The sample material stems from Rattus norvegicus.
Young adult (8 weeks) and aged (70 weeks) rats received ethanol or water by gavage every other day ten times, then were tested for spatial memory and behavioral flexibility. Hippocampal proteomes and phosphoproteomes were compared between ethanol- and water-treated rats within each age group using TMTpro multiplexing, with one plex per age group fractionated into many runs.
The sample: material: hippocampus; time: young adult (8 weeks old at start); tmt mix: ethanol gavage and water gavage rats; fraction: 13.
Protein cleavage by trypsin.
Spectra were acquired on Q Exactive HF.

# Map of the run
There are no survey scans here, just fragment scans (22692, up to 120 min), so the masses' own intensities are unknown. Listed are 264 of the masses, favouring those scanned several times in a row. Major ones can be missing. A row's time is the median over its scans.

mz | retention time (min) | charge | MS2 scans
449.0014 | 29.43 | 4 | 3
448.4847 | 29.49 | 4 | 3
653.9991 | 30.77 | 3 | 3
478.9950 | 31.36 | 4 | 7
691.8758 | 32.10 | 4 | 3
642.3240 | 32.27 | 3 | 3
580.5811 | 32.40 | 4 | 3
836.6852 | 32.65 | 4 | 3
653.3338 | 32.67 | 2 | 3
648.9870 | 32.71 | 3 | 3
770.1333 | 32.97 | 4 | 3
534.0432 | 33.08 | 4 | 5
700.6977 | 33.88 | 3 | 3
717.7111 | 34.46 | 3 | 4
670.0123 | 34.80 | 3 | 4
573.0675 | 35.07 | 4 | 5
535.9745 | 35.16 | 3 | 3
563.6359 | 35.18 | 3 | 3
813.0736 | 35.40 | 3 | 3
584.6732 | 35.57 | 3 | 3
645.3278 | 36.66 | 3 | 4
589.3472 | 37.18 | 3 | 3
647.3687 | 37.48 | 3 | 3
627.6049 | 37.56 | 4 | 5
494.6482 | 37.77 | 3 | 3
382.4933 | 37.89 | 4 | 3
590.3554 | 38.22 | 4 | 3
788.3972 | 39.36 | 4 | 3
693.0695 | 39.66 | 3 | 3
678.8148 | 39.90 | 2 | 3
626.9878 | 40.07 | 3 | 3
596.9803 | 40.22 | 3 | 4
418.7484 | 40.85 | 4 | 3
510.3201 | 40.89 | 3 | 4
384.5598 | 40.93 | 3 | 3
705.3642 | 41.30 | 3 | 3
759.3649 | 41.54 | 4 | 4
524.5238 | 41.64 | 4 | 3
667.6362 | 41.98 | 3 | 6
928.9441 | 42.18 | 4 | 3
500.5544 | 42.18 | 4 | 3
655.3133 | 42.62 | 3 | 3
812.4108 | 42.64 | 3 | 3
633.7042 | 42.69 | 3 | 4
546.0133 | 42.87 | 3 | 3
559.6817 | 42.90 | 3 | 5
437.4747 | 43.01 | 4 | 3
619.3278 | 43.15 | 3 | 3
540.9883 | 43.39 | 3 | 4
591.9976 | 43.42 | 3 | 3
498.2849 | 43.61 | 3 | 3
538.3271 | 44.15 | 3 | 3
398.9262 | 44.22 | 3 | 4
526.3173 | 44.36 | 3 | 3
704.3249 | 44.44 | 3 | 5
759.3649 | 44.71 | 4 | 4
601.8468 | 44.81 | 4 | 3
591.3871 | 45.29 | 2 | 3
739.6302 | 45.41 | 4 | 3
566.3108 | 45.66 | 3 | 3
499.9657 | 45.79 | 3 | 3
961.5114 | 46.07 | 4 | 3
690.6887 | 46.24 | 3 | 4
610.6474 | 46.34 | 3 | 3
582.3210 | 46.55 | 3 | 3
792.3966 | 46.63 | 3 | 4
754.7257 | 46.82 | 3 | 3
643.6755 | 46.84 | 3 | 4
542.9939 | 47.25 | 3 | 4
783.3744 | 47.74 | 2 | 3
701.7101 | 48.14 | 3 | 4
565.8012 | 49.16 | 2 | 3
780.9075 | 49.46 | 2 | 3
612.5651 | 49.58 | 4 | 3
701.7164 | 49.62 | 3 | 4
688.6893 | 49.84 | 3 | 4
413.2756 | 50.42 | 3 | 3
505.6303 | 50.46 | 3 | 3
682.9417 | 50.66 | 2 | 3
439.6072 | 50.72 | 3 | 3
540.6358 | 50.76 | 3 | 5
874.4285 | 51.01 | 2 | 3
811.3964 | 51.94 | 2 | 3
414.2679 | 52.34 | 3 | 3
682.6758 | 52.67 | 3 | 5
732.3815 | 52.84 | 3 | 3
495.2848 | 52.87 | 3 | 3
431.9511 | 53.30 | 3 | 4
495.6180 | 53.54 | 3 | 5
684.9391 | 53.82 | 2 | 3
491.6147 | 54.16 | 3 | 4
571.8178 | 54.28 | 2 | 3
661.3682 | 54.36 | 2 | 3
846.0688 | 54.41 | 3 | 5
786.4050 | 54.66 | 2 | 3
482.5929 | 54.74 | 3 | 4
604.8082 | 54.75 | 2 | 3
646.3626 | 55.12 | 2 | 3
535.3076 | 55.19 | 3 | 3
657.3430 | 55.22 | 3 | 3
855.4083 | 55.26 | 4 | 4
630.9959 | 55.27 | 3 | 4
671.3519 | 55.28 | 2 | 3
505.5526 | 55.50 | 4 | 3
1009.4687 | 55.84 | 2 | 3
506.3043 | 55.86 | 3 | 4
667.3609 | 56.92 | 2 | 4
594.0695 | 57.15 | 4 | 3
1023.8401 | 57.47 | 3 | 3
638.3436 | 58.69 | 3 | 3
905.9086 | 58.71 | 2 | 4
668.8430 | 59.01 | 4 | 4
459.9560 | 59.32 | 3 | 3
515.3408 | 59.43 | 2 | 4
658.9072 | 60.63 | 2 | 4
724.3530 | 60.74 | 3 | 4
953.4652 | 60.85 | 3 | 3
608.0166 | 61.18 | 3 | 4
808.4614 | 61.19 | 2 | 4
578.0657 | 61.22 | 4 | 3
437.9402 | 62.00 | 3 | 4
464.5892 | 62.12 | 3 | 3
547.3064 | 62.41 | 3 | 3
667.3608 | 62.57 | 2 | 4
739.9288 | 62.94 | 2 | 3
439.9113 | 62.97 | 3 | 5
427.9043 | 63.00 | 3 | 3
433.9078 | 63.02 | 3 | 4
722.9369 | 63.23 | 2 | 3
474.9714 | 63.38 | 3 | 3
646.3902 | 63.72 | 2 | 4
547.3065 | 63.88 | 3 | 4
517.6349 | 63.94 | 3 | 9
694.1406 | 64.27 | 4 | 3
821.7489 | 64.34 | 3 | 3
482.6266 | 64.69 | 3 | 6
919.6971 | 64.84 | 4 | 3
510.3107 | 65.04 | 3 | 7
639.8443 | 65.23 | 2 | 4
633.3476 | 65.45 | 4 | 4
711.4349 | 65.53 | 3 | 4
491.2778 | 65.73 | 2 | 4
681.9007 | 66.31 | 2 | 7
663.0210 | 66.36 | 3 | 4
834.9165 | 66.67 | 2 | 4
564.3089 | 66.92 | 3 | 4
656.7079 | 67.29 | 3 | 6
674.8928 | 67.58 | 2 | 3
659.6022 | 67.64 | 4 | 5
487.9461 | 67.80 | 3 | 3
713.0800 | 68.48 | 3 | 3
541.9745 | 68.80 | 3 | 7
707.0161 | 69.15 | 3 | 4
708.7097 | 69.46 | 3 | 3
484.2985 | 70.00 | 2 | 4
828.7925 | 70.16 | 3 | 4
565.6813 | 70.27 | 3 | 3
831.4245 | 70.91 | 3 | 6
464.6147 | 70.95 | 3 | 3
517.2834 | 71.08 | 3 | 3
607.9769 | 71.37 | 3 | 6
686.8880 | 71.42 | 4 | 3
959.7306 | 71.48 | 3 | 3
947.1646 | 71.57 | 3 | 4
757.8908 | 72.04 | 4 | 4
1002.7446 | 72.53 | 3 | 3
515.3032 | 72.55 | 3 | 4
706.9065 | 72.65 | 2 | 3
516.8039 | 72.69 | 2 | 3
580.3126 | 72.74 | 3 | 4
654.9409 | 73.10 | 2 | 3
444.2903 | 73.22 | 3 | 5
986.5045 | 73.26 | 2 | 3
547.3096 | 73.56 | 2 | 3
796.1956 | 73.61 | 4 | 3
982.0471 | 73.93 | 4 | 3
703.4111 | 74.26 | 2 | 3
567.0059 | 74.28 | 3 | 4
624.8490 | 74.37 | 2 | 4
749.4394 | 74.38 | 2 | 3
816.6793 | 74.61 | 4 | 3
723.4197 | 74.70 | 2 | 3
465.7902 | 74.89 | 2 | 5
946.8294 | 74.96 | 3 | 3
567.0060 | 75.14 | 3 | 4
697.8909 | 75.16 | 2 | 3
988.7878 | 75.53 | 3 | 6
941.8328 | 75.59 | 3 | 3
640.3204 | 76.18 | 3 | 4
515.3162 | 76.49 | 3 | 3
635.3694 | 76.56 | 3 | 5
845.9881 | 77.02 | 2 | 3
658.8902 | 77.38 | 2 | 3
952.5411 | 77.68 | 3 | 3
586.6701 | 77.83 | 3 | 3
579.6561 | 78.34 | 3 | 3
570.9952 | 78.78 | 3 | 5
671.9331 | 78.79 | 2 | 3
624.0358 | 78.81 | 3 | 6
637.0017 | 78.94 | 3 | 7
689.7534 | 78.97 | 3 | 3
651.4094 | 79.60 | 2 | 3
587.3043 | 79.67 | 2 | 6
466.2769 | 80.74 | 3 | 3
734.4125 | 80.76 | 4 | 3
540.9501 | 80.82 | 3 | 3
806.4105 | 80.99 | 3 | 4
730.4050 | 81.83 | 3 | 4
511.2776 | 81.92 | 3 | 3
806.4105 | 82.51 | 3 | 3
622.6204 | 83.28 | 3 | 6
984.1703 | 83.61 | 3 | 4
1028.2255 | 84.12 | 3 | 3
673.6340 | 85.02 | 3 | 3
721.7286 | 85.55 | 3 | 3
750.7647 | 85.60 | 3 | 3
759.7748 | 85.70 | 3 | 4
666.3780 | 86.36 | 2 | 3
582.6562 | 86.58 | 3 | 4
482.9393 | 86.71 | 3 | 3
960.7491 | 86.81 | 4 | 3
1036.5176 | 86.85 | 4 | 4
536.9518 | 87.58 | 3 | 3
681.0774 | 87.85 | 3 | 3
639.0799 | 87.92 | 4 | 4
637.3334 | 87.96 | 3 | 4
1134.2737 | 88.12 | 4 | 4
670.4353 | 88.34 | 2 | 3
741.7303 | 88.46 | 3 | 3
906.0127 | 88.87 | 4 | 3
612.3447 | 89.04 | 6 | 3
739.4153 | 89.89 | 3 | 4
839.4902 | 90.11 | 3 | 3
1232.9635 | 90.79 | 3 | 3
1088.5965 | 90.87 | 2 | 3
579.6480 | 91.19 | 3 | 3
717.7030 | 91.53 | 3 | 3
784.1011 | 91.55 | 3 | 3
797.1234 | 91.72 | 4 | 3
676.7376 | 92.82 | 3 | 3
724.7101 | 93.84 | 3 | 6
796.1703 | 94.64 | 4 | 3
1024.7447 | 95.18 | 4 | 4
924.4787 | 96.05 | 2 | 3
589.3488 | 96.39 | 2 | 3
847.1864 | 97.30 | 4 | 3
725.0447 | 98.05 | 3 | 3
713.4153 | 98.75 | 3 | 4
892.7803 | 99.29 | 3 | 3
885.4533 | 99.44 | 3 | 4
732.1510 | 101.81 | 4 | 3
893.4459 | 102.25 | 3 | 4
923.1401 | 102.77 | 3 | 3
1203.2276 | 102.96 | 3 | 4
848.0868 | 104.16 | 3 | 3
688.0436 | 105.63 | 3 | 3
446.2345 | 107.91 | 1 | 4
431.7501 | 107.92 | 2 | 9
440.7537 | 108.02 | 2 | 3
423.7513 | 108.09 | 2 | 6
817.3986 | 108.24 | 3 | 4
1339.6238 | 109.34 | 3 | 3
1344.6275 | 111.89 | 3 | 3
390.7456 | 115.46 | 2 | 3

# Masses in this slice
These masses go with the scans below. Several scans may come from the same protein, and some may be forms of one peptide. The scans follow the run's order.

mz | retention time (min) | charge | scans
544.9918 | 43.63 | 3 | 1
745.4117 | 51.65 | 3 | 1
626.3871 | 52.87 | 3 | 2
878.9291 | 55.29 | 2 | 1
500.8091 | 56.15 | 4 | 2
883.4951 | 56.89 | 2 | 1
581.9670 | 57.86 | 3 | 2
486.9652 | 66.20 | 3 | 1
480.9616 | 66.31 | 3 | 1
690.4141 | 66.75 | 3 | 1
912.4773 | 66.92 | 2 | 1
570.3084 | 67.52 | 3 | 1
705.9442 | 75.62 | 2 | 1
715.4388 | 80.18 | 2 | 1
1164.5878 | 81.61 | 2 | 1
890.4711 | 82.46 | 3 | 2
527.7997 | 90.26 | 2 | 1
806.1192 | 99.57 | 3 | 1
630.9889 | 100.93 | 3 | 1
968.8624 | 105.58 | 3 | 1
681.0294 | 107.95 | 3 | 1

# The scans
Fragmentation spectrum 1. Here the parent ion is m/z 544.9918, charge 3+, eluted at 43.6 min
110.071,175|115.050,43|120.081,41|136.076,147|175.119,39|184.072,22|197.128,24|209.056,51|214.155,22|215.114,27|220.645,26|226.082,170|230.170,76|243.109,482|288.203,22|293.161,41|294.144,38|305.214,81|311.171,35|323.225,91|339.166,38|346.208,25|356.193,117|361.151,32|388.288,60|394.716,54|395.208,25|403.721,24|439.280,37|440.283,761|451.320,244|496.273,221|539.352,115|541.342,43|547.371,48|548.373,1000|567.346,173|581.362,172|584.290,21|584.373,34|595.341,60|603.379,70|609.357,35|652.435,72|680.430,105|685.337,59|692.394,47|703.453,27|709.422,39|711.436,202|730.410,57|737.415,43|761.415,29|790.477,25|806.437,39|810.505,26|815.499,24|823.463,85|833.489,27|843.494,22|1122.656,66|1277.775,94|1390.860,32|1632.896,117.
Top candidate: (tmtpro)-NQIYVYPK(tmtpro) 0.95
Annotated peaks:
* 136.076 = immonium Y
* 305.214 = whole tag
* 451.320 = y1
* 548.373 = y2
* 711.436 = y3
* 806.437 = b4-17
* 810.505 = y4
* 823.463 = b4
Probably co-isolated: (tmtpro)-AVAGVMITASHNR (3+), giving y1 175.119, y5 584.290, b4 603.379, y6 685.337, b6 833.489

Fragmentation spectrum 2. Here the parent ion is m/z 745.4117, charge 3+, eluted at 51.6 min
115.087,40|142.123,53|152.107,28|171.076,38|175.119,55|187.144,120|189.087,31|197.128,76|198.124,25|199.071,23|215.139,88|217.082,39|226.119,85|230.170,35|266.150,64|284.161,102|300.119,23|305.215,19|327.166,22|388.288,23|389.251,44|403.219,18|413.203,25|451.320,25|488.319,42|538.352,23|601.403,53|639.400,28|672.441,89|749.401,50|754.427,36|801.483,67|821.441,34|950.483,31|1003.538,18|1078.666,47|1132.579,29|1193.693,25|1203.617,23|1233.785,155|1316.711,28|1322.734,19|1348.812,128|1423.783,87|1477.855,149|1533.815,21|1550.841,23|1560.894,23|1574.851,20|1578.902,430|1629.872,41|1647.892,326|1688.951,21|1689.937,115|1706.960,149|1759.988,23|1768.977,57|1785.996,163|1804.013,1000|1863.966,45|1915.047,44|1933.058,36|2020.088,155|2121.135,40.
Top candidate: LTSEPQTEDK(tmtpro)EALVTIR 0.99
Annotated peaks:
* 171.076 = internal TS-18
* 175.119 = y1
* 187.144 = a2
* 189.087 = internal TS
* 197.128 = b2-18
* 198.124 = internal PQ-28
* 199.071 = internal SE-18
* 215.139 = b2
* 217.082 = internal SE
* 226.119 = internal PQ
* 284.161 = b3-18
* 305.215 = whole tag
* 327.166 = internal PQT
* 389.251 = y3
* 413.203 = b4-18
* 488.319 = y4
* 601.403 = y5
* 672.441 = y6
* 801.483 = y7
* 1003.538 = internal PQTEDK(tmtpro)
* 1233.785 = y8
* 1348.812 = y9
* 1477.855 = y10
* 1560.894 = y11-18
* 1578.902 = y11
* 1688.951 = y12-18
* 1689.937 = y12-17
* 1706.960 = y12
* 1785.996 = y13-18
* 1804.013 = y13
* 1915.047 = y14-18
* 1933.058 = y14
* 2020.088 = y15
* 2121.135 = y16

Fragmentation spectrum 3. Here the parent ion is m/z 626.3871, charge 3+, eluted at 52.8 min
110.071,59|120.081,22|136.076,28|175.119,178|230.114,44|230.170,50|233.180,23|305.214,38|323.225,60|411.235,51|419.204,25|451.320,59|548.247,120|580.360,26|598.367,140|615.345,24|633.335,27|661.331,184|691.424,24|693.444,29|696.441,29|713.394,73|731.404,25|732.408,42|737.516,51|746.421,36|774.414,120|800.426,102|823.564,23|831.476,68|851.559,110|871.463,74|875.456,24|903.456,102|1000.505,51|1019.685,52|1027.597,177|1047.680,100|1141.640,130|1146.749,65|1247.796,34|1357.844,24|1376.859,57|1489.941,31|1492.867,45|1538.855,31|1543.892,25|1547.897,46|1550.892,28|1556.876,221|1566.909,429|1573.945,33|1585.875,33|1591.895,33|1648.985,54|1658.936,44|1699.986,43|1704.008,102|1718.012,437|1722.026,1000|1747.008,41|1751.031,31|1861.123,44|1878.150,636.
Top candidate: (tmtpro)-K(tmtpro)NPVVTQLVDR 0.90
Annotated peaks:
* 175.119 = y1
* 305.214 = whole tag
* 713.394 = y6-18
* 731.404 = y6
* 737.516 = b1
* 823.564 = a2
* 851.559 = b2
* 1019.685 = a4
* 1047.680 = b4
* 1146.749 = b5
* 1247.796 = b6
* 1357.844 = b7-18

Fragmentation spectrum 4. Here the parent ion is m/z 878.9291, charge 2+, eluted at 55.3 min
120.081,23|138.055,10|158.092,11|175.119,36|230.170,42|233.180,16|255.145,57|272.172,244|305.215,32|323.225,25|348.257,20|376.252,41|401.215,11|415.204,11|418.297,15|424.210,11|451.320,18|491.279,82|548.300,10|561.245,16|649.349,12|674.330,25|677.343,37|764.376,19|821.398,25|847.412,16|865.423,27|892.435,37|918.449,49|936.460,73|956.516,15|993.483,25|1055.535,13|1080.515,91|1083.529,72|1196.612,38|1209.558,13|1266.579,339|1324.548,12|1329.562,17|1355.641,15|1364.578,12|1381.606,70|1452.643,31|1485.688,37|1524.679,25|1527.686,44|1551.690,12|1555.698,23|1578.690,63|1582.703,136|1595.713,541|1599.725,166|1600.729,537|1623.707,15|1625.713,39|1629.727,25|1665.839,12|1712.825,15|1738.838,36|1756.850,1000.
Top candidate: (tmtpro)-ADGESTAFLC(cam)EPR 0.99
Annotated peaks:
* 120.081 = immonium F
* 158.092 = y1-17
* 175.119 = y1
* 255.145 = y2-17
* 272.172 = y2
* 305.215 = whole tag
* 348.257 = a1
* 376.252 = b1
* 401.215 = y3
* 491.279 = b2
* 548.300 = b3
* 561.245 = y4
* 649.349 = a4
* 674.330 = y5
* 677.343 = b4
* 764.376 = b5
* 821.398 = y6
* 847.412 = b6-18
* 865.423 = b6
* 892.435 = y7
* 918.449 = b7-18
* 936.460 = b7
* 993.483 = y8
* 1055.535 = a8
* 1080.515 = y9
* 1083.529 = b8
* 1196.612 = b9
* 1209.558 = y10
* 1266.579 = y11
* 1364.578 = y12-17
* 1381.606 = y12
* 1485.688 = b11
* 1756.850 = prec

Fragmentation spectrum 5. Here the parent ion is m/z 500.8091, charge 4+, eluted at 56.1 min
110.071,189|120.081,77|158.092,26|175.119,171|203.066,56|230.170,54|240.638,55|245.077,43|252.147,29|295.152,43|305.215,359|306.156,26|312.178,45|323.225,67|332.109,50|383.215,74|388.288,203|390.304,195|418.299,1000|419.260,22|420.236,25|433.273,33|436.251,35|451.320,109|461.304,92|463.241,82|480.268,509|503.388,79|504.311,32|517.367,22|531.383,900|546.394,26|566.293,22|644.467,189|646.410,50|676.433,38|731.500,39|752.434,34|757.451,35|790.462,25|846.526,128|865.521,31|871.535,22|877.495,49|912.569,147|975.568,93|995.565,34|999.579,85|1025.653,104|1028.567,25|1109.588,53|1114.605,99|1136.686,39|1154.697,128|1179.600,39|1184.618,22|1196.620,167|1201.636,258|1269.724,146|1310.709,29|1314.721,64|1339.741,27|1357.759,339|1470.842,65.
Top candidate: (tmtpro)-LILSDELK(tmtpro)PAHR 0.99
Annotated peaks:
* 110.071 = immonium H
* 158.092 = y1-17
* 175.119 = y1
* 203.066 = internal SD
* 240.638 = y4^2
* 245.077 = internal DE
* 295.152 = y2-17
* 305.215 = whole tag
* 306.156 = internal PAH
* 312.178 = y2
* 332.109 = internal SDE
* 383.215 = y3
* 390.304 = a1
* 418.299 = b1
* 463.241 = y4-17
* 480.268 = y4
* 503.388 = a2
* 531.383 = b2
* 546.394 = internal LK(tmtpro)
* 644.467 = b3
* 731.500 = b4
* 790.462 = internal DELK(tmtpro)
* 846.526 = b5
* 912.569 = y5
* 975.568 = b6
* 1025.653 = y6
* 1136.686 = y7-18
* 1154.697 = y7
* 1269.724 = y8
* 1339.741 = y9-17

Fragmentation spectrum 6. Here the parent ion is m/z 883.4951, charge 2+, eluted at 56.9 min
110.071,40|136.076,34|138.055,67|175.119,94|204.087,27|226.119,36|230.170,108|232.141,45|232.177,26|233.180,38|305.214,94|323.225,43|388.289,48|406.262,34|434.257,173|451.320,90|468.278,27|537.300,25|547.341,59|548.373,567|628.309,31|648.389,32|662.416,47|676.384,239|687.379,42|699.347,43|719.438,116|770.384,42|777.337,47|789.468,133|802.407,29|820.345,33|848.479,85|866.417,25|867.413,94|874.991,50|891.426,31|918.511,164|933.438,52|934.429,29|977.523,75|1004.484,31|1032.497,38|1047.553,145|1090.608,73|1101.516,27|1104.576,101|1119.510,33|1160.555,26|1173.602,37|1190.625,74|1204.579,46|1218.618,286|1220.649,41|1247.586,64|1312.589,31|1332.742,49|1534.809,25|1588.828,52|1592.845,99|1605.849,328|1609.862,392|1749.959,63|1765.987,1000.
Top candidate: (tmtpro)-ELELEEGNPK(tmtpro) 0.99
Annotated peaks:
* 305.214 = whole tag
* 406.262 = a1
* 434.257 = b1
* 451.320 = y1
* 547.341 = b2
* 548.373 = y2
* 648.389 = a3
* 662.416 = y3
* 676.384 = b3
* 719.438 = y4
* 789.468 = b4
* 848.479 = y5
* 918.511 = b5
* 977.523 = y6
* 1047.553 = b6
* 1090.608 = y7
* 1104.576 = b7
* 1190.625 = a8
* 1218.618 = b8
* 1332.742 = y9
* 1765.987 = prec

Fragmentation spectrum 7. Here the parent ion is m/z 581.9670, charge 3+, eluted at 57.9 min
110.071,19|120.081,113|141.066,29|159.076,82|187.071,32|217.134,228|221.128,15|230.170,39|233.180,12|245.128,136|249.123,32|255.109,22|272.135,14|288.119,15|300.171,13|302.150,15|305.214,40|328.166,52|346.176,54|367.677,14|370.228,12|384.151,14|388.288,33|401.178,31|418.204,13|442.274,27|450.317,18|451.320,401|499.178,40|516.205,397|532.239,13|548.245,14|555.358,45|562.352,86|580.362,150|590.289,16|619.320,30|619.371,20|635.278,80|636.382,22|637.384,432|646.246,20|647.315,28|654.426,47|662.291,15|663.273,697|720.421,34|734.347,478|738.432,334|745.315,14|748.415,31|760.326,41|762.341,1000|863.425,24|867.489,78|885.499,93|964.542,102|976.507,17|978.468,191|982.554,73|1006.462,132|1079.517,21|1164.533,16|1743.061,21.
Top candidate: DREDFVPFTGEK(tmtpro) 0.99
Annotated peaks:
* 120.081 = immonium F
* 141.066 = internal TG-18
* 159.076 = internal TG
* 187.071 = internal GE
* 217.134 = internal PF-28
* 221.128 = internal FT-28
* 245.128 = internal PF
* 249.123 = internal FT
* 255.109 = b2-17
* 272.135 = b2
* 288.119 = internal TGE
* 305.214 = whole tag
* 328.166 = internal PFT-18
* 346.176 = internal PFT
* 384.151 = b3-17
* 401.178 = b3
* 451.320 = y1
* 499.178 = b4-17
* 516.205 = b4
* 532.239 = internal PFTGE
* 548.245 = internal REDF
* 562.352 = y2-18
* 580.362 = y2
* 619.371 = y3-18
* 635.278 = a5
* 637.384 = y3
* 646.246 = b5-17
* 663.273 = b5
* 720.421 = y4-18
* 734.347 = a6
* 738.432 = y4
* 745.315 = b6-17
* 762.341 = b6
* 867.489 = y5-18
* 885.499 = y5
* 964.542 = y6-18
* 978.468 = a8
* 982.554 = y6
* 1006.462 = b8
* 1164.533 = b10

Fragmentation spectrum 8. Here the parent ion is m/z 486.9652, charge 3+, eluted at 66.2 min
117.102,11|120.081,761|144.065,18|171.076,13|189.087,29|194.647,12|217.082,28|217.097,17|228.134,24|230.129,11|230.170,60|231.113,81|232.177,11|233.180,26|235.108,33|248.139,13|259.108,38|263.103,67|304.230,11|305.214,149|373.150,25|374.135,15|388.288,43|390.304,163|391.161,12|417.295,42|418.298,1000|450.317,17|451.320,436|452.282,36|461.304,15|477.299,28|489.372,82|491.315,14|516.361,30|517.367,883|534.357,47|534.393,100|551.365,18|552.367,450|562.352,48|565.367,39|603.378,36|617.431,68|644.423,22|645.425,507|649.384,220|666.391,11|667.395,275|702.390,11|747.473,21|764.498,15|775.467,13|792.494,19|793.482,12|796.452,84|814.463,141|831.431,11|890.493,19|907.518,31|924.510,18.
Top candidate: (tmtpro)-LVQFDTK(tmtpro) 0.99
Annotated peaks:
* 120.081 = immonium F
* 189.087 = internal DT-28
* 217.082 = internal DT
* 228.134 = internal VQ
* 235.108 = internal FD-28
* 263.103 = internal FD
* 305.214 = whole tag
* 390.304 = a1
* 391.161 = internal QFD
* 418.298 = b1
* 451.320 = y1
* 489.372 = a2
* 517.367 = b2
* 534.357 = y2-18
* 552.367 = y2
* 617.431 = a3
* 645.425 = b3
* 649.384 = y3-18
* 667.395 = y3
* 764.498 = a4
* 775.467 = b4-17
* 792.494 = b4
* 796.452 = y4-18
* 814.463 = y4
* 890.493 = b5-17
* 907.518 = b5
* 924.510 = y5-18

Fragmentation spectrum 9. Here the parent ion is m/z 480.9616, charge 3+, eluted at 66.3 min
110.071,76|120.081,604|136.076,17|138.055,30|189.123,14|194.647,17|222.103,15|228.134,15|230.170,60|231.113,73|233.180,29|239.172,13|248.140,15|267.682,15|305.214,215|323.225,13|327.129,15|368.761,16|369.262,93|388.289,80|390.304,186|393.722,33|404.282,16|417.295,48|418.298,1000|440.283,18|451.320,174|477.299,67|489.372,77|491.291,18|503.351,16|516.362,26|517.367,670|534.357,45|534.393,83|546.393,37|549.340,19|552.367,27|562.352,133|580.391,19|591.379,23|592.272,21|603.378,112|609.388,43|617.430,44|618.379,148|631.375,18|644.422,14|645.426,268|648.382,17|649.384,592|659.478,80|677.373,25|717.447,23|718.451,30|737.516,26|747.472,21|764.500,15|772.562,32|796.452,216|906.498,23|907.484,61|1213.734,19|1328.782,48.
Relative to scan 8, this peptide measures about 18.01 Da lighter. The peaks in common include scan 8's b1, b2, b3 and y1. Moved by the same mass: scan 8's y2 to 534.357, y3 to 649.384, y4 to 796.452.
Top candidate: (tmtpro)-LVQFDT(-h2o)K(tmtpro) 0.65 / (tmtpro)-LVQFD(-h2o)TK(tmtpro) 0.25
The fragments leave the site open.
Annotated peaks (best match):
* 120.081 = immonium F
* 228.134 = internal VQ
* 267.682 = y2^2
* 305.214 = whole tag
* 390.304 = a1
* 418.298 = b1
* 451.320 = y1
* 489.372 = a2
* 517.367 = b2
* 534.357 = y2
* 617.430 = a3
* 631.375 = y3-18
* 645.426 = b3
* 649.384 = y3
* 796.452 = y4
* 906.498 = y5-18
* 907.484 = y5-17

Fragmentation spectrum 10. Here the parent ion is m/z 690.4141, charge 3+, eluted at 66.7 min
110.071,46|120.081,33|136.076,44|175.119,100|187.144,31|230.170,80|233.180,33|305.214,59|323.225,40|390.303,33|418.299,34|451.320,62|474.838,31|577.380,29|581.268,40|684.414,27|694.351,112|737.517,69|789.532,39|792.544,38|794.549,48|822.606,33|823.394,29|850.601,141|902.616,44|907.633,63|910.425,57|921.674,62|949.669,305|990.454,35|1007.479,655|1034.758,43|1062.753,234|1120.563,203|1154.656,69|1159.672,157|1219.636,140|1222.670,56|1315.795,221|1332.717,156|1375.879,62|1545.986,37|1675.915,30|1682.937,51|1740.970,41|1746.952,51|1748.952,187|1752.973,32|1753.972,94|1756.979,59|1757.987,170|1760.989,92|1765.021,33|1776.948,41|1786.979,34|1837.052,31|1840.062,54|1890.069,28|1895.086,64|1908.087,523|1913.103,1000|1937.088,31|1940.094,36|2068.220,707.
Top candidate: (tmtpro)-K(tmtpro)LVIPSELGYGER 0.99
Annotated peaks:
* 136.076 = immonium Y
* 175.119 = y1
* 305.214 = whole tag
* 581.268 = y5
* 684.414 = prec-18^3
* 694.351 = y6
* 737.517 = b1
* 822.606 = a2
* 823.394 = y7
* 850.601 = b2
* 910.425 = y8
* 921.674 = a3
* 949.669 = b3
* 990.454 = y9-17
* 1007.479 = y9
* 1034.758 = a4
* 1062.753 = b4
* 1120.563 = y10
* 1219.636 = y11
* 1332.717 = y12
* 1375.879 = b7
* 1545.986 = b9

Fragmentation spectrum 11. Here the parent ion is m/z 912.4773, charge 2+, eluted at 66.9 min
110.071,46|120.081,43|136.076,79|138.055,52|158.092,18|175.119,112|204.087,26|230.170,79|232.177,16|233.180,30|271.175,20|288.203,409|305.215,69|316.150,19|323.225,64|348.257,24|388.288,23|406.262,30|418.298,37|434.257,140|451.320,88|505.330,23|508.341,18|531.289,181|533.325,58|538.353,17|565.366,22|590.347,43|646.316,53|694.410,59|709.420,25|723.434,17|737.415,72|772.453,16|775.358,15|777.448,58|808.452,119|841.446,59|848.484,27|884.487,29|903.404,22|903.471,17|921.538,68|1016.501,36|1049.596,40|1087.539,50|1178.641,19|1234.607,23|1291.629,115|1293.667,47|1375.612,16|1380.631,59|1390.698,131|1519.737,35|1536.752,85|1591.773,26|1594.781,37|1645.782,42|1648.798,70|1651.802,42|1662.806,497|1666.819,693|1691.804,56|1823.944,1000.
Top candidate: (tmtpro)-EVGFALQEDQDIR 0.99
Annotated peaks:
* 120.081 = immonium F
* 158.092 = y1-17
* 175.119 = y1
* 271.175 = y2-17
* 288.203 = y2
* 305.215 = whole tag
* 406.262 = a1
* 434.257 = b1
* 505.330 = a2
* 531.289 = y4
* 533.325 = b2
* 590.347 = b3
* 646.316 = y5
* 709.420 = a4
* 737.415 = b4
* 775.358 = y6
* 808.452 = b5
* 903.471 = prec-18^2
* 921.538 = b6
* 1016.501 = y8
* 1049.596 = b7
* 1087.539 = y9
* 1178.641 = b8
* 1234.607 = y10
* 1291.629 = y11
* 1293.667 = b9
* 1390.698 = y12
* 1519.737 = b11-17
* 1536.752 = b11
* 1823.944 = prec

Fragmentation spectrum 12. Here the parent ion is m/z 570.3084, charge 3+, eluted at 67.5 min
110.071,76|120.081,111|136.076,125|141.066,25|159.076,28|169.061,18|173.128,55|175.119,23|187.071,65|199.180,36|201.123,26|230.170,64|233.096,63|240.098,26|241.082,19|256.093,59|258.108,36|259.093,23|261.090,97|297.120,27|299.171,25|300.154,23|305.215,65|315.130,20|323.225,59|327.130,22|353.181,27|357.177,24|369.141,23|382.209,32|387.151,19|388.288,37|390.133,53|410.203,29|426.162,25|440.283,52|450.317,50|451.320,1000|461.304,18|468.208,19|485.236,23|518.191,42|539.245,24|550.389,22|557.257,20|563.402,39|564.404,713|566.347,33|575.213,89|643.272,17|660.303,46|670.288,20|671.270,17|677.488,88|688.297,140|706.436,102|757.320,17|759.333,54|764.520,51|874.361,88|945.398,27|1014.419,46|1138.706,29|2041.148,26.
Top candidate: MEEQGLADASLLK(tmtpro) 0.99
Annotated peaks:
* 141.066 = internal AS-18
* 159.076 = internal AS
* 173.128 = internal SL-28
* 187.071 = internal AD
* 201.123 = internal SL
* 233.096 = a2
* 240.098 = internal EQ-18
* 241.082 = internal EE-18
* 258.108 = internal EQ
* 259.093 = internal EE
* 261.090 = b2
* 297.120 = internal EQG-18
* 299.171 = internal QGL
* 300.154 = internal LAD
* 305.215 = whole tag
* 315.130 = internal EQG
* 357.177 = internal GLAD
* 369.141 = internal EEQ-18
* 387.151 = internal EEQ
* 390.133 = b3
* 451.320 = y1
* 518.191 = b4
* 564.404 = y2
* 575.213 = b5
* 660.303 = a6
* 670.288 = b6-18
* 671.270 = b6-17
* 677.488 = y3
* 688.297 = b6
* 759.333 = b7
* 764.520 = y4
* 874.361 = b8
* 945.398 = b9
* 1014.419 = b10-18

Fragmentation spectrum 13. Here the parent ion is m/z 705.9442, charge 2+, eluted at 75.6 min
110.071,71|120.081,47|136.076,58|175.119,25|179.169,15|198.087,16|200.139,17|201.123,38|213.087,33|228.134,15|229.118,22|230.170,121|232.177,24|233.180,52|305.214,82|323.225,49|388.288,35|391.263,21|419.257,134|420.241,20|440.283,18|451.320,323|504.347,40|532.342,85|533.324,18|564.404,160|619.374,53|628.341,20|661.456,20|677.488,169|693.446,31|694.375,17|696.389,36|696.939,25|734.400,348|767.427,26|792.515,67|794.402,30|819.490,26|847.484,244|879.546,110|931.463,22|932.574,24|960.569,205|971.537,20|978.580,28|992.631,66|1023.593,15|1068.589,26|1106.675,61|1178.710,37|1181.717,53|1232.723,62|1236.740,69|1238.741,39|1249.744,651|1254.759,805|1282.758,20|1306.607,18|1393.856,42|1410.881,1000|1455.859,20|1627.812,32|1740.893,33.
Top candidate: (tmtpro)-NLSDLLK(tmtpro) 0.95 / (tmtpro)-NLSDLIK(tmtpro) 0.05
These differ only by I and L, which have the same mass.
Annotated peaks (best match):
* 305.214 = whole tag
* 391.263 = a1
* 419.257 = b1
* 451.320 = y1
* 504.347 = a2
* 532.342 = b2
* 564.404 = y2
* 619.374 = b3
* 677.488 = y3
* 696.939 = prec-18^2
* 734.400 = b4
* 792.515 = y4
* 819.490 = a5
* 847.484 = b5
* 879.546 = y5
* 932.574 = a6
* 960.569 = b6
* 992.631 = y6
* 1410.881 = prec

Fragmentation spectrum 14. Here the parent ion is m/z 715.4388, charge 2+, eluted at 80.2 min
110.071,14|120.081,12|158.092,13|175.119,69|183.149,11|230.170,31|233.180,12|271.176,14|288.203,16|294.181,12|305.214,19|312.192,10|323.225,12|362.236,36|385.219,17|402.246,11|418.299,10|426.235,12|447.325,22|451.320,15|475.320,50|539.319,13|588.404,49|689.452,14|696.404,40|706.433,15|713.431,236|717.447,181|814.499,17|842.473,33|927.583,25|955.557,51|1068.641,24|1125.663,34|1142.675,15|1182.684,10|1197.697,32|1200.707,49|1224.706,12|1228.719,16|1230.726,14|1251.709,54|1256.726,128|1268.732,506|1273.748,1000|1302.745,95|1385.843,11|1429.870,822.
Top candidate: (tmtpro)-GILEPLTNLR 0.99
Annotated peaks:
* 158.092 = y1-17
* 175.119 = y1
* 271.176 = y2-17
* 288.203 = y2
* 294.181 = internal PLT-18
* 305.214 = whole tag
* 312.192 = internal PLT
* 362.236 = b1
* 385.219 = y3-17
* 402.246 = y3
* 426.235 = internal PLTN
* 447.325 = a2
* 475.320 = b2
* 539.319 = internal PLTNL
* 588.404 = b3
* 689.452 = a4
* 696.404 = y6-17
* 706.433 = prec-18^2
* 713.431 = y6
* 717.447 = b4
* 814.499 = b5
* 842.473 = y7
* 927.583 = b6
* 955.557 = y8
* 1068.641 = y9
* 1142.675 = b8
* 1429.870 = prec

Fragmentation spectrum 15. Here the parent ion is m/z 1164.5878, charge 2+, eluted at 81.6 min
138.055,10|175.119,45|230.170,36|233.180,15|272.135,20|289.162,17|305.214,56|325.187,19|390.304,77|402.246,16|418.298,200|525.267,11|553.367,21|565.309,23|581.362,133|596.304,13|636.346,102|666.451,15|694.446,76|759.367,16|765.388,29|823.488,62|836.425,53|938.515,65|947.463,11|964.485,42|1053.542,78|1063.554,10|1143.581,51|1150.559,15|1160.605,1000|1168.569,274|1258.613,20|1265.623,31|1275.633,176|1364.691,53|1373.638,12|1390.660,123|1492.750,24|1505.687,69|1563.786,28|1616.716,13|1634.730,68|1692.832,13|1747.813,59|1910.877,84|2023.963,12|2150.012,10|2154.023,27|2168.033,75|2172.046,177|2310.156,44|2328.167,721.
Top candidate: (tmtpro)-LYLEDDDPVQAEAYINR 0.99
Annotated peaks:
* 175.119 = y1
* 272.135 = y2-17
* 289.162 = y2
* 305.214 = whole tag
* 325.187 = internal PVQ
* 390.304 = a1
* 402.246 = y3
* 418.298 = b1
* 525.267 = internal PVQAE
* 553.367 = a2
* 565.309 = y4
* 581.362 = b2
* 596.304 = internal PVQAEA
* 636.346 = y5
* 666.451 = a3
* 694.446 = b3
* 765.388 = y6
* 823.488 = b4
* 836.425 = y7
* 938.515 = b5
* 947.463 = y8-17
* 964.485 = y8
* 1053.542 = b6
* 1063.554 = y9
* 1143.581 = y10-17
* 1150.559 = b7-18
* 1160.605 = y10
* 1168.569 = b7
* 1258.613 = y11-17
* 1265.623 = b8
* 1275.633 = y11
* 1364.691 = b9
* 1373.638 = y12-17
* 1390.660 = y12
* 1492.750 = b10
* 1505.687 = y13
* 1563.786 = b11
* 1616.716 = y14-18
* 1634.730 = y14
* 1692.832 = b12
* 1747.813 = y15
* 1910.877 = y16
* 2328.167 = prec

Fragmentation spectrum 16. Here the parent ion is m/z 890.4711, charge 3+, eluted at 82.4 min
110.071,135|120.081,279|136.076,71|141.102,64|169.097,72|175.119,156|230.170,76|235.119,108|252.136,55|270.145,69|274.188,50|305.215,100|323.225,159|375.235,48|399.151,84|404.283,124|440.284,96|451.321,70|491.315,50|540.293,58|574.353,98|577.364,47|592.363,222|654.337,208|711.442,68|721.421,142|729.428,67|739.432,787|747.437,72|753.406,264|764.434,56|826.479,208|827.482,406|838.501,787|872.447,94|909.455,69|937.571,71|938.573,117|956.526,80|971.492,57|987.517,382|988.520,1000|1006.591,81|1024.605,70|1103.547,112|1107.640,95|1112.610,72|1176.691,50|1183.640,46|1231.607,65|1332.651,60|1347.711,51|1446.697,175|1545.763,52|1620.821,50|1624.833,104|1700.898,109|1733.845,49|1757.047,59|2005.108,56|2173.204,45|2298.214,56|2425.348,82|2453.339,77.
Top candidate: (tmtpro)-VSTFVVSTVNTQDPHVNAFFR 0.99
Annotated peaks:
* 110.071 = immonium H
* 120.081 = immonium F
* 175.119 = y1
* 235.119 = internal PH
* 305.215 = whole tag
* 404.283 = b1
* 491.315 = b2
* 540.293 = y4
* 574.353 = b3-18
* 592.363 = b3
* 654.337 = y5
* 711.442 = a4
* 721.421 = b4-18
* 739.432 = b4
* 753.406 = y6
* 838.501 = b5
* 937.571 = b6
* 987.517 = y8
* 1006.591 = b7-18
* 1024.605 = b7
* 1107.640 = b8-18

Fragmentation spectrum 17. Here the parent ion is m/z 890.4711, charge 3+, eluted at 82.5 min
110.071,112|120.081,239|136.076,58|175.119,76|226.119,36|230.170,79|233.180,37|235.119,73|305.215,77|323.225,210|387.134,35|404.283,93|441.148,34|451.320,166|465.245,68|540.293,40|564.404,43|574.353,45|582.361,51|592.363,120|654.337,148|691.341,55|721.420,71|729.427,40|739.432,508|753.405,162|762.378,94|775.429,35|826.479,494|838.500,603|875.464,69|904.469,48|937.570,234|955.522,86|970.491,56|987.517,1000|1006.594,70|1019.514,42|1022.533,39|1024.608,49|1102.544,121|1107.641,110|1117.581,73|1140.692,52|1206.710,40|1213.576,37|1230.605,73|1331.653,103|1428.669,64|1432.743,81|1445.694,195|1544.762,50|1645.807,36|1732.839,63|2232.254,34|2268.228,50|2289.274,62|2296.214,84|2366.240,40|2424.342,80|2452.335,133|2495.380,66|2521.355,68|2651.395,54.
The same precursor as scan 16 and at about the same time. Shared peaks include that scan's b5, b6, b7, y1, y4, y5, y6 and y8.
Top candidate: (tmtpro)-VSTFVVSTVNTQDPHVNAFFR 0.99
Annotated peaks:
* 110.071 = immonium H
* 120.081 = immonium F
* 175.119 = y1
* 235.119 = internal PH
* 305.215 = whole tag
* 404.283 = b1
* 540.293 = y4
* 574.353 = b3-18
* 592.363 = b3
* 654.337 = y5
* 721.420 = b4-18
* 739.432 = b4
* 753.405 = y6
* 838.500 = b5
* 937.570 = b6
* 970.491 = y8-17
* 987.517 = y8
* 1006.594 = b7-18
* 1024.608 = b7
* 1102.544 = y9
* 1107.641 = b8-18
* 1206.710 = b9-18
* 1213.576 = y10-17
* 1230.605 = y10
* 1331.653 = y11
* 1428.669 = y12-17
* 1445.694 = y12
* 1544.762 = y13
* 1645.807 = y14
* 1732.839 = y15

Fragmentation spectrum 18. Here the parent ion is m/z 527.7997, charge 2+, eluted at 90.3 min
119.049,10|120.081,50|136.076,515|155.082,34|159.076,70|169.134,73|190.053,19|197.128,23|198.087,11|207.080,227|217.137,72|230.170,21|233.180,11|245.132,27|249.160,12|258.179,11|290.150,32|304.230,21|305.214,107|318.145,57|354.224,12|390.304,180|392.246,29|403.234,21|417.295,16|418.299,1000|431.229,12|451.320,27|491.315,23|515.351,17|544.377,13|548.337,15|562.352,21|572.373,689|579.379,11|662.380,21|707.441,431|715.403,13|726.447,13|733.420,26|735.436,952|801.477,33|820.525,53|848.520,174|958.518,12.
Top candidate: (tmtpro)-LPGYLMG 0.90
Annotated peaks:
* 136.076 = immonium Y
* 155.082 = internal PG
* 207.080 = y2
* 217.137 = internal LM-28
* 245.132 = internal LM
* 305.214 = whole tag
* 318.145 = internal PGY
* 390.304 = a1
* 418.299 = b1
* 431.229 = internal PGYL
* 515.351 = b2
* 544.377 = a3
* 572.373 = b3
* 707.441 = a4
* 735.436 = b4
* 820.525 = a5
* 848.520 = b5

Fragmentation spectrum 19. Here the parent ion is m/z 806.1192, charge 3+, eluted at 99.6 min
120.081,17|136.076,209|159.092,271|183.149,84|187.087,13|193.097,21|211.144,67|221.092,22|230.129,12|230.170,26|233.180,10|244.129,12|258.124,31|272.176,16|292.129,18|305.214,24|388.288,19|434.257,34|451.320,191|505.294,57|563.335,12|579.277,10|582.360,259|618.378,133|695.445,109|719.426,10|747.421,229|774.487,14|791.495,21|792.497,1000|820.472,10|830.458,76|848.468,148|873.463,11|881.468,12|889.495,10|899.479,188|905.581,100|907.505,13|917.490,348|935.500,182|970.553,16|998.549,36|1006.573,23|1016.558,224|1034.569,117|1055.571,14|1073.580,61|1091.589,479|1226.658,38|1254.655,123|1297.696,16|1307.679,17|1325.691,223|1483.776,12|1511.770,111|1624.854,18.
Top candidate: (tmtpro)-EALETSVGYAWLPLMK(tmtpro) 0.99
Annotated peaks:
* 136.076 = immonium Y
* 159.092 = immonium W
* 183.149 = internal LP-28
* 193.097 = internal GY-28
* 211.144 = internal LP
* 221.092 = internal GY
* 230.129 = internal AW-28
* 244.129 = internal SVG
* 258.124 = internal AW
* 292.129 = internal GYA
* 305.214 = whole tag
* 434.257 = b1
* 451.320 = y1
* 505.294 = b2
* 582.360 = y2
* 618.378 = b3
* 695.445 = y3
* 719.426 = a4
* 747.421 = b4
* 774.487 = y4-18
* 792.497 = y4
* 820.472 = a5
* 830.458 = b5-18
* 848.468 = b5
* 905.581 = y5
* 907.505 = a6
* 917.490 = b6-18
* 935.500 = b6
* 1006.573 = a7
* 1016.558 = b7-18
* 1034.569 = b7
* 1073.580 = b8-18
* 1091.589 = b8
* 1226.658 = a9
* 1254.655 = b9
* 1297.696 = a10
* 1307.679 = b10-18
* 1325.691 = b10
* 1483.776 = a11
* 1511.770 = b11
* 1624.854 = b12

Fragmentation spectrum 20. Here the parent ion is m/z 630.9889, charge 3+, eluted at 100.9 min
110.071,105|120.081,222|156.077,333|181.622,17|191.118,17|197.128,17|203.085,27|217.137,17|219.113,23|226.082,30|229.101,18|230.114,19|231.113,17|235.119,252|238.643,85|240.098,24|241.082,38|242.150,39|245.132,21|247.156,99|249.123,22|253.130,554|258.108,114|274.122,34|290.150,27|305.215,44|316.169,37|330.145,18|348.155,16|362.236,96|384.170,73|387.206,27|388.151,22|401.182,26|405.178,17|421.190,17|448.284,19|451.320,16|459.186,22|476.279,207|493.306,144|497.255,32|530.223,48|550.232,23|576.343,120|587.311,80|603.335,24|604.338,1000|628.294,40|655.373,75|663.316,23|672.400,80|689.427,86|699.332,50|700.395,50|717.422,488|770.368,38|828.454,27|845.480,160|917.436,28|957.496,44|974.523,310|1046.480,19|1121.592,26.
Top candidate: (tmtpro)-GNQLQEFAAMLMPH 0.99
Annotated peaks:
* 110.071 = immonium H
* 120.081 = immonium F
* 156.077 = y1
* 191.118 = internal FA-28
* 203.085 = internal AM
* 217.137 = internal ML-28
* 219.113 = internal FA
* 229.101 = internal MP
* 230.114 = internal QE-28
* 235.119 = y2-18
* 240.098 = internal QE-18
* 242.150 = internal QL
* 245.132 = internal ML
* 253.130 = y2
* 258.108 = internal QE
* 274.122 = internal AAM
* 290.150 = internal FAA
* 305.215 = whole tag
* 316.169 = internal AML
* 330.145 = internal EFA-18
* 348.155 = internal EFA
* 362.236 = b1
* 384.170 = y3
* 387.206 = internal AAML
* 405.178 = internal QEF
* 421.190 = internal FAAM
* 448.284 = a2
* 476.279 = b2
* 497.255 = y4
* 576.343 = a3
* 587.311 = b3-17
* 604.338 = b3
* 628.294 = y5
* 689.427 = a4
* 699.332 = y6
* 700.395 = b4-17
* 717.422 = b4
* 770.368 = y7
* 828.454 = b5-17
* 845.480 = b5
* 917.436 = y8
* 957.496 = b6-17
* 974.523 = b6
* 1046.480 = y9
* 1121.592 = b7

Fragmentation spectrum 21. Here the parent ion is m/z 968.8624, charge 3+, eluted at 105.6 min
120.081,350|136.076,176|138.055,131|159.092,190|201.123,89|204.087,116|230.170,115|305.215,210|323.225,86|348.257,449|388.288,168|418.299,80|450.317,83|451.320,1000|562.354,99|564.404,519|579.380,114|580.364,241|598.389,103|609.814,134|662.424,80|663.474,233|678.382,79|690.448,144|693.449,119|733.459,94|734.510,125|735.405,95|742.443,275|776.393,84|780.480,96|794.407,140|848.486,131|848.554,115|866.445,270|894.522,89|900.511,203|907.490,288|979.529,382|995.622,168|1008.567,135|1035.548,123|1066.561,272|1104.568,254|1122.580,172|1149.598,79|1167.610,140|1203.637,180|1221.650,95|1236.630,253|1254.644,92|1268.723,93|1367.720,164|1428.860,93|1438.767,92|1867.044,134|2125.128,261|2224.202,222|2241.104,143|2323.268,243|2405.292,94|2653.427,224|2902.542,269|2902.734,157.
Top candidate: (tmtpro)-ELMGMLSTSLADQDIFNAVIK(tmtpro) 0.98
Annotated peaks:
* 120.081 = immonium F
* 305.215 = whole tag
* 451.320 = y1
* 564.404 = y2
* 663.474 = y3
* 678.382 = b3
* 734.510 = y4
* 735.405 = b4
* 848.554 = y5
* 866.445 = b5
* 979.529 = b6
* 995.622 = y6
* 1066.561 = b7
* 1149.598 = b8-18
* 1167.610 = b8
* 1236.630 = b9-18
* 1254.644 = b9
* 1367.720 = b10
* 1438.767 = b11

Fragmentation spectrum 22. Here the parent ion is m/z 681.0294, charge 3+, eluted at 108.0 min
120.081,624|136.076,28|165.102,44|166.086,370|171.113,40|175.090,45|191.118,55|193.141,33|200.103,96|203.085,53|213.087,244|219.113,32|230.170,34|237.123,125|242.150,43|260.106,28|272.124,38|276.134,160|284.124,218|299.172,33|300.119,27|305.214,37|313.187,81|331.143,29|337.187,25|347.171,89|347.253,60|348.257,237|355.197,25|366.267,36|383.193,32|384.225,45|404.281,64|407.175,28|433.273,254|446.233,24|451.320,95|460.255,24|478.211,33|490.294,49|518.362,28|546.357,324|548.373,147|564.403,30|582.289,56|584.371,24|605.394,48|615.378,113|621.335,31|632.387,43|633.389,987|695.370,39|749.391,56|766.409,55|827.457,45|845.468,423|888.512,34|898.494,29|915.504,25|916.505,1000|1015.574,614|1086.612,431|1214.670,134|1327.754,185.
Top candidate: (tmtpro)-QLSPDAVAQLAFQMAF 0.99
Annotated peaks:
* 120.081 = immonium F
* 166.086 = y1
* 171.113 = internal AV
* 175.090 = internal MA-28
* 200.103 = internal AQ
* 203.085 = internal MA
* 213.087 = internal PD
* 219.113 = y2-18
* 237.123 = y2
* 242.150 = internal QL
* 260.106 = internal QM
* 276.134 = internal FQ
* 284.124 = internal PDA
* 299.172 = internal VAQ
* 300.119 = internal SPD
* 305.214 = whole tag
* 313.187 = internal AQL
* 331.143 = internal QMA
* 347.171 = internal AFQ
* 383.193 = internal PDAV
* 384.225 = internal AQLA
* 407.175 = internal FQM
* 433.273 = b1
* 460.255 = internal QLAF
* 478.211 = y4-18
* 518.362 = a2
* 546.357 = b2
* 582.289 = internal PDAVAQ
* 605.394 = a3
* 615.378 = b3-18
* 633.389 = b3
* 827.457 = b5-18
* 845.468 = b5
* 888.512 = a6
* 898.494 = b6-18
* 916.505 = b6
* 1015.574 = b7
* 1086.612 = b8
* 1214.670 = b9
* 1327.754 = b10

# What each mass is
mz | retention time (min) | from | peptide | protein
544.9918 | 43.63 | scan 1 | (tmtpro)-NQIYVYPK(tmtpro) | Dock10
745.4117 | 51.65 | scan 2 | LTSEPQTEDK(tmtpro)EALVTIR | Atxn10
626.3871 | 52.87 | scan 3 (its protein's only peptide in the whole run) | (tmtpro)-K(tmtpro)NPVVTQLVDR | Cpd (rests on one peptide)
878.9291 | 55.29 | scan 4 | (tmtpro)-ADGESTAFLC(cam)EPR | Tanc1
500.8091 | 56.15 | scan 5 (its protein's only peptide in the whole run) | (tmtpro)-LILSDELK(tmtpro)PAHR | Pi4kb (rests on one peptide)
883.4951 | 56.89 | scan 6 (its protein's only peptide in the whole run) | (tmtpro)-ELELEEGNPK(tmtpro) | Htatsf1 (rests on one peptide)
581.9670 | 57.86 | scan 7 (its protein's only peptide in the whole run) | DREDFVPFTGEK(tmtpro) | Tmod2 (rests on one peptide)
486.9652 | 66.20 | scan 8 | (tmtpro)-LVQFDTK(tmtpro) | Mtarc2
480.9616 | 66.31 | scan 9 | (tmtpro)-LVQFDT(-h2o)K(tmtpro) (site uncertain) | Mtarc2
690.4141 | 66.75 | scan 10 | (tmtpro)-K(tmtpro)LVIPSELGYGER | Fkbp2
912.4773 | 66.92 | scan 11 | (tmtpro)-EVGFALQEDQDIR | Dock10
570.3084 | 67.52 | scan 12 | MEEQGLADASLLK(tmtpro) | Atxn10
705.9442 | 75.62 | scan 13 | (tmtpro)-NLSDLLK(tmtpro) | Dock10
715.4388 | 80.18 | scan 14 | (tmtpro)-GILEPLTNLR | Tanc1
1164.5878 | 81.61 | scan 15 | (tmtpro)-LYLEDDDPVQAEAYINR | Cops4
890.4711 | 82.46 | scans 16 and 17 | (tmtpro)-VSTFVVSTVNTQDPHVNAFFR | Dock10
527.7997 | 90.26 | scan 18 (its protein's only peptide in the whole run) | (tmtpro)-LPGYLMG | Ostc (rests on one peptide)
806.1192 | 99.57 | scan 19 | (tmtpro)-EALETSVGYAWLPLMK(tmtpro) | Dock10
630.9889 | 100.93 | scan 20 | (tmtpro)-GNQLQEFAAMLMPH | Cops4
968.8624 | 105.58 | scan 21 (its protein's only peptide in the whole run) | (tmtpro)-ELMGMLSTSLADQDIFNAVIK(tmtpro) | Large1 (rests on one peptide)
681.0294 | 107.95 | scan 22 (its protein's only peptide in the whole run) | (tmtpro)-QLSPDAVAQLAFQMAF | Cpt2 (rests on one peptide)

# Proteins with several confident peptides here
- Scans 1, 11, 13, 16, 17 and 19: 5 peptides of Dedicator of cytokinesis 10 (Dock10, A0ABK0KZN9). These scans cover residues 686-693, 794-809, 858-878, 983-989 and 1173-1185 of its 2209 residues.
- Scans 2 and 12: 2 peptides of Ataxin-10 (Atxn10, Q9ER24). These scans cover residues 289-305 and 439-451 of its 475 residues.
- Scans 4 and 14: 2 peptides of Protein TANC1 (Tanc1, Q6F6B3). These scans cover residues 558-567 and 815-827 of its 1849 residues.
- Scans 15 and 20: 2 peptides of COP9 signalosome complex subunit 4 (Cops4, Q68FS2). These scans cover residues 154-170 and 275-288 of its 406 residues.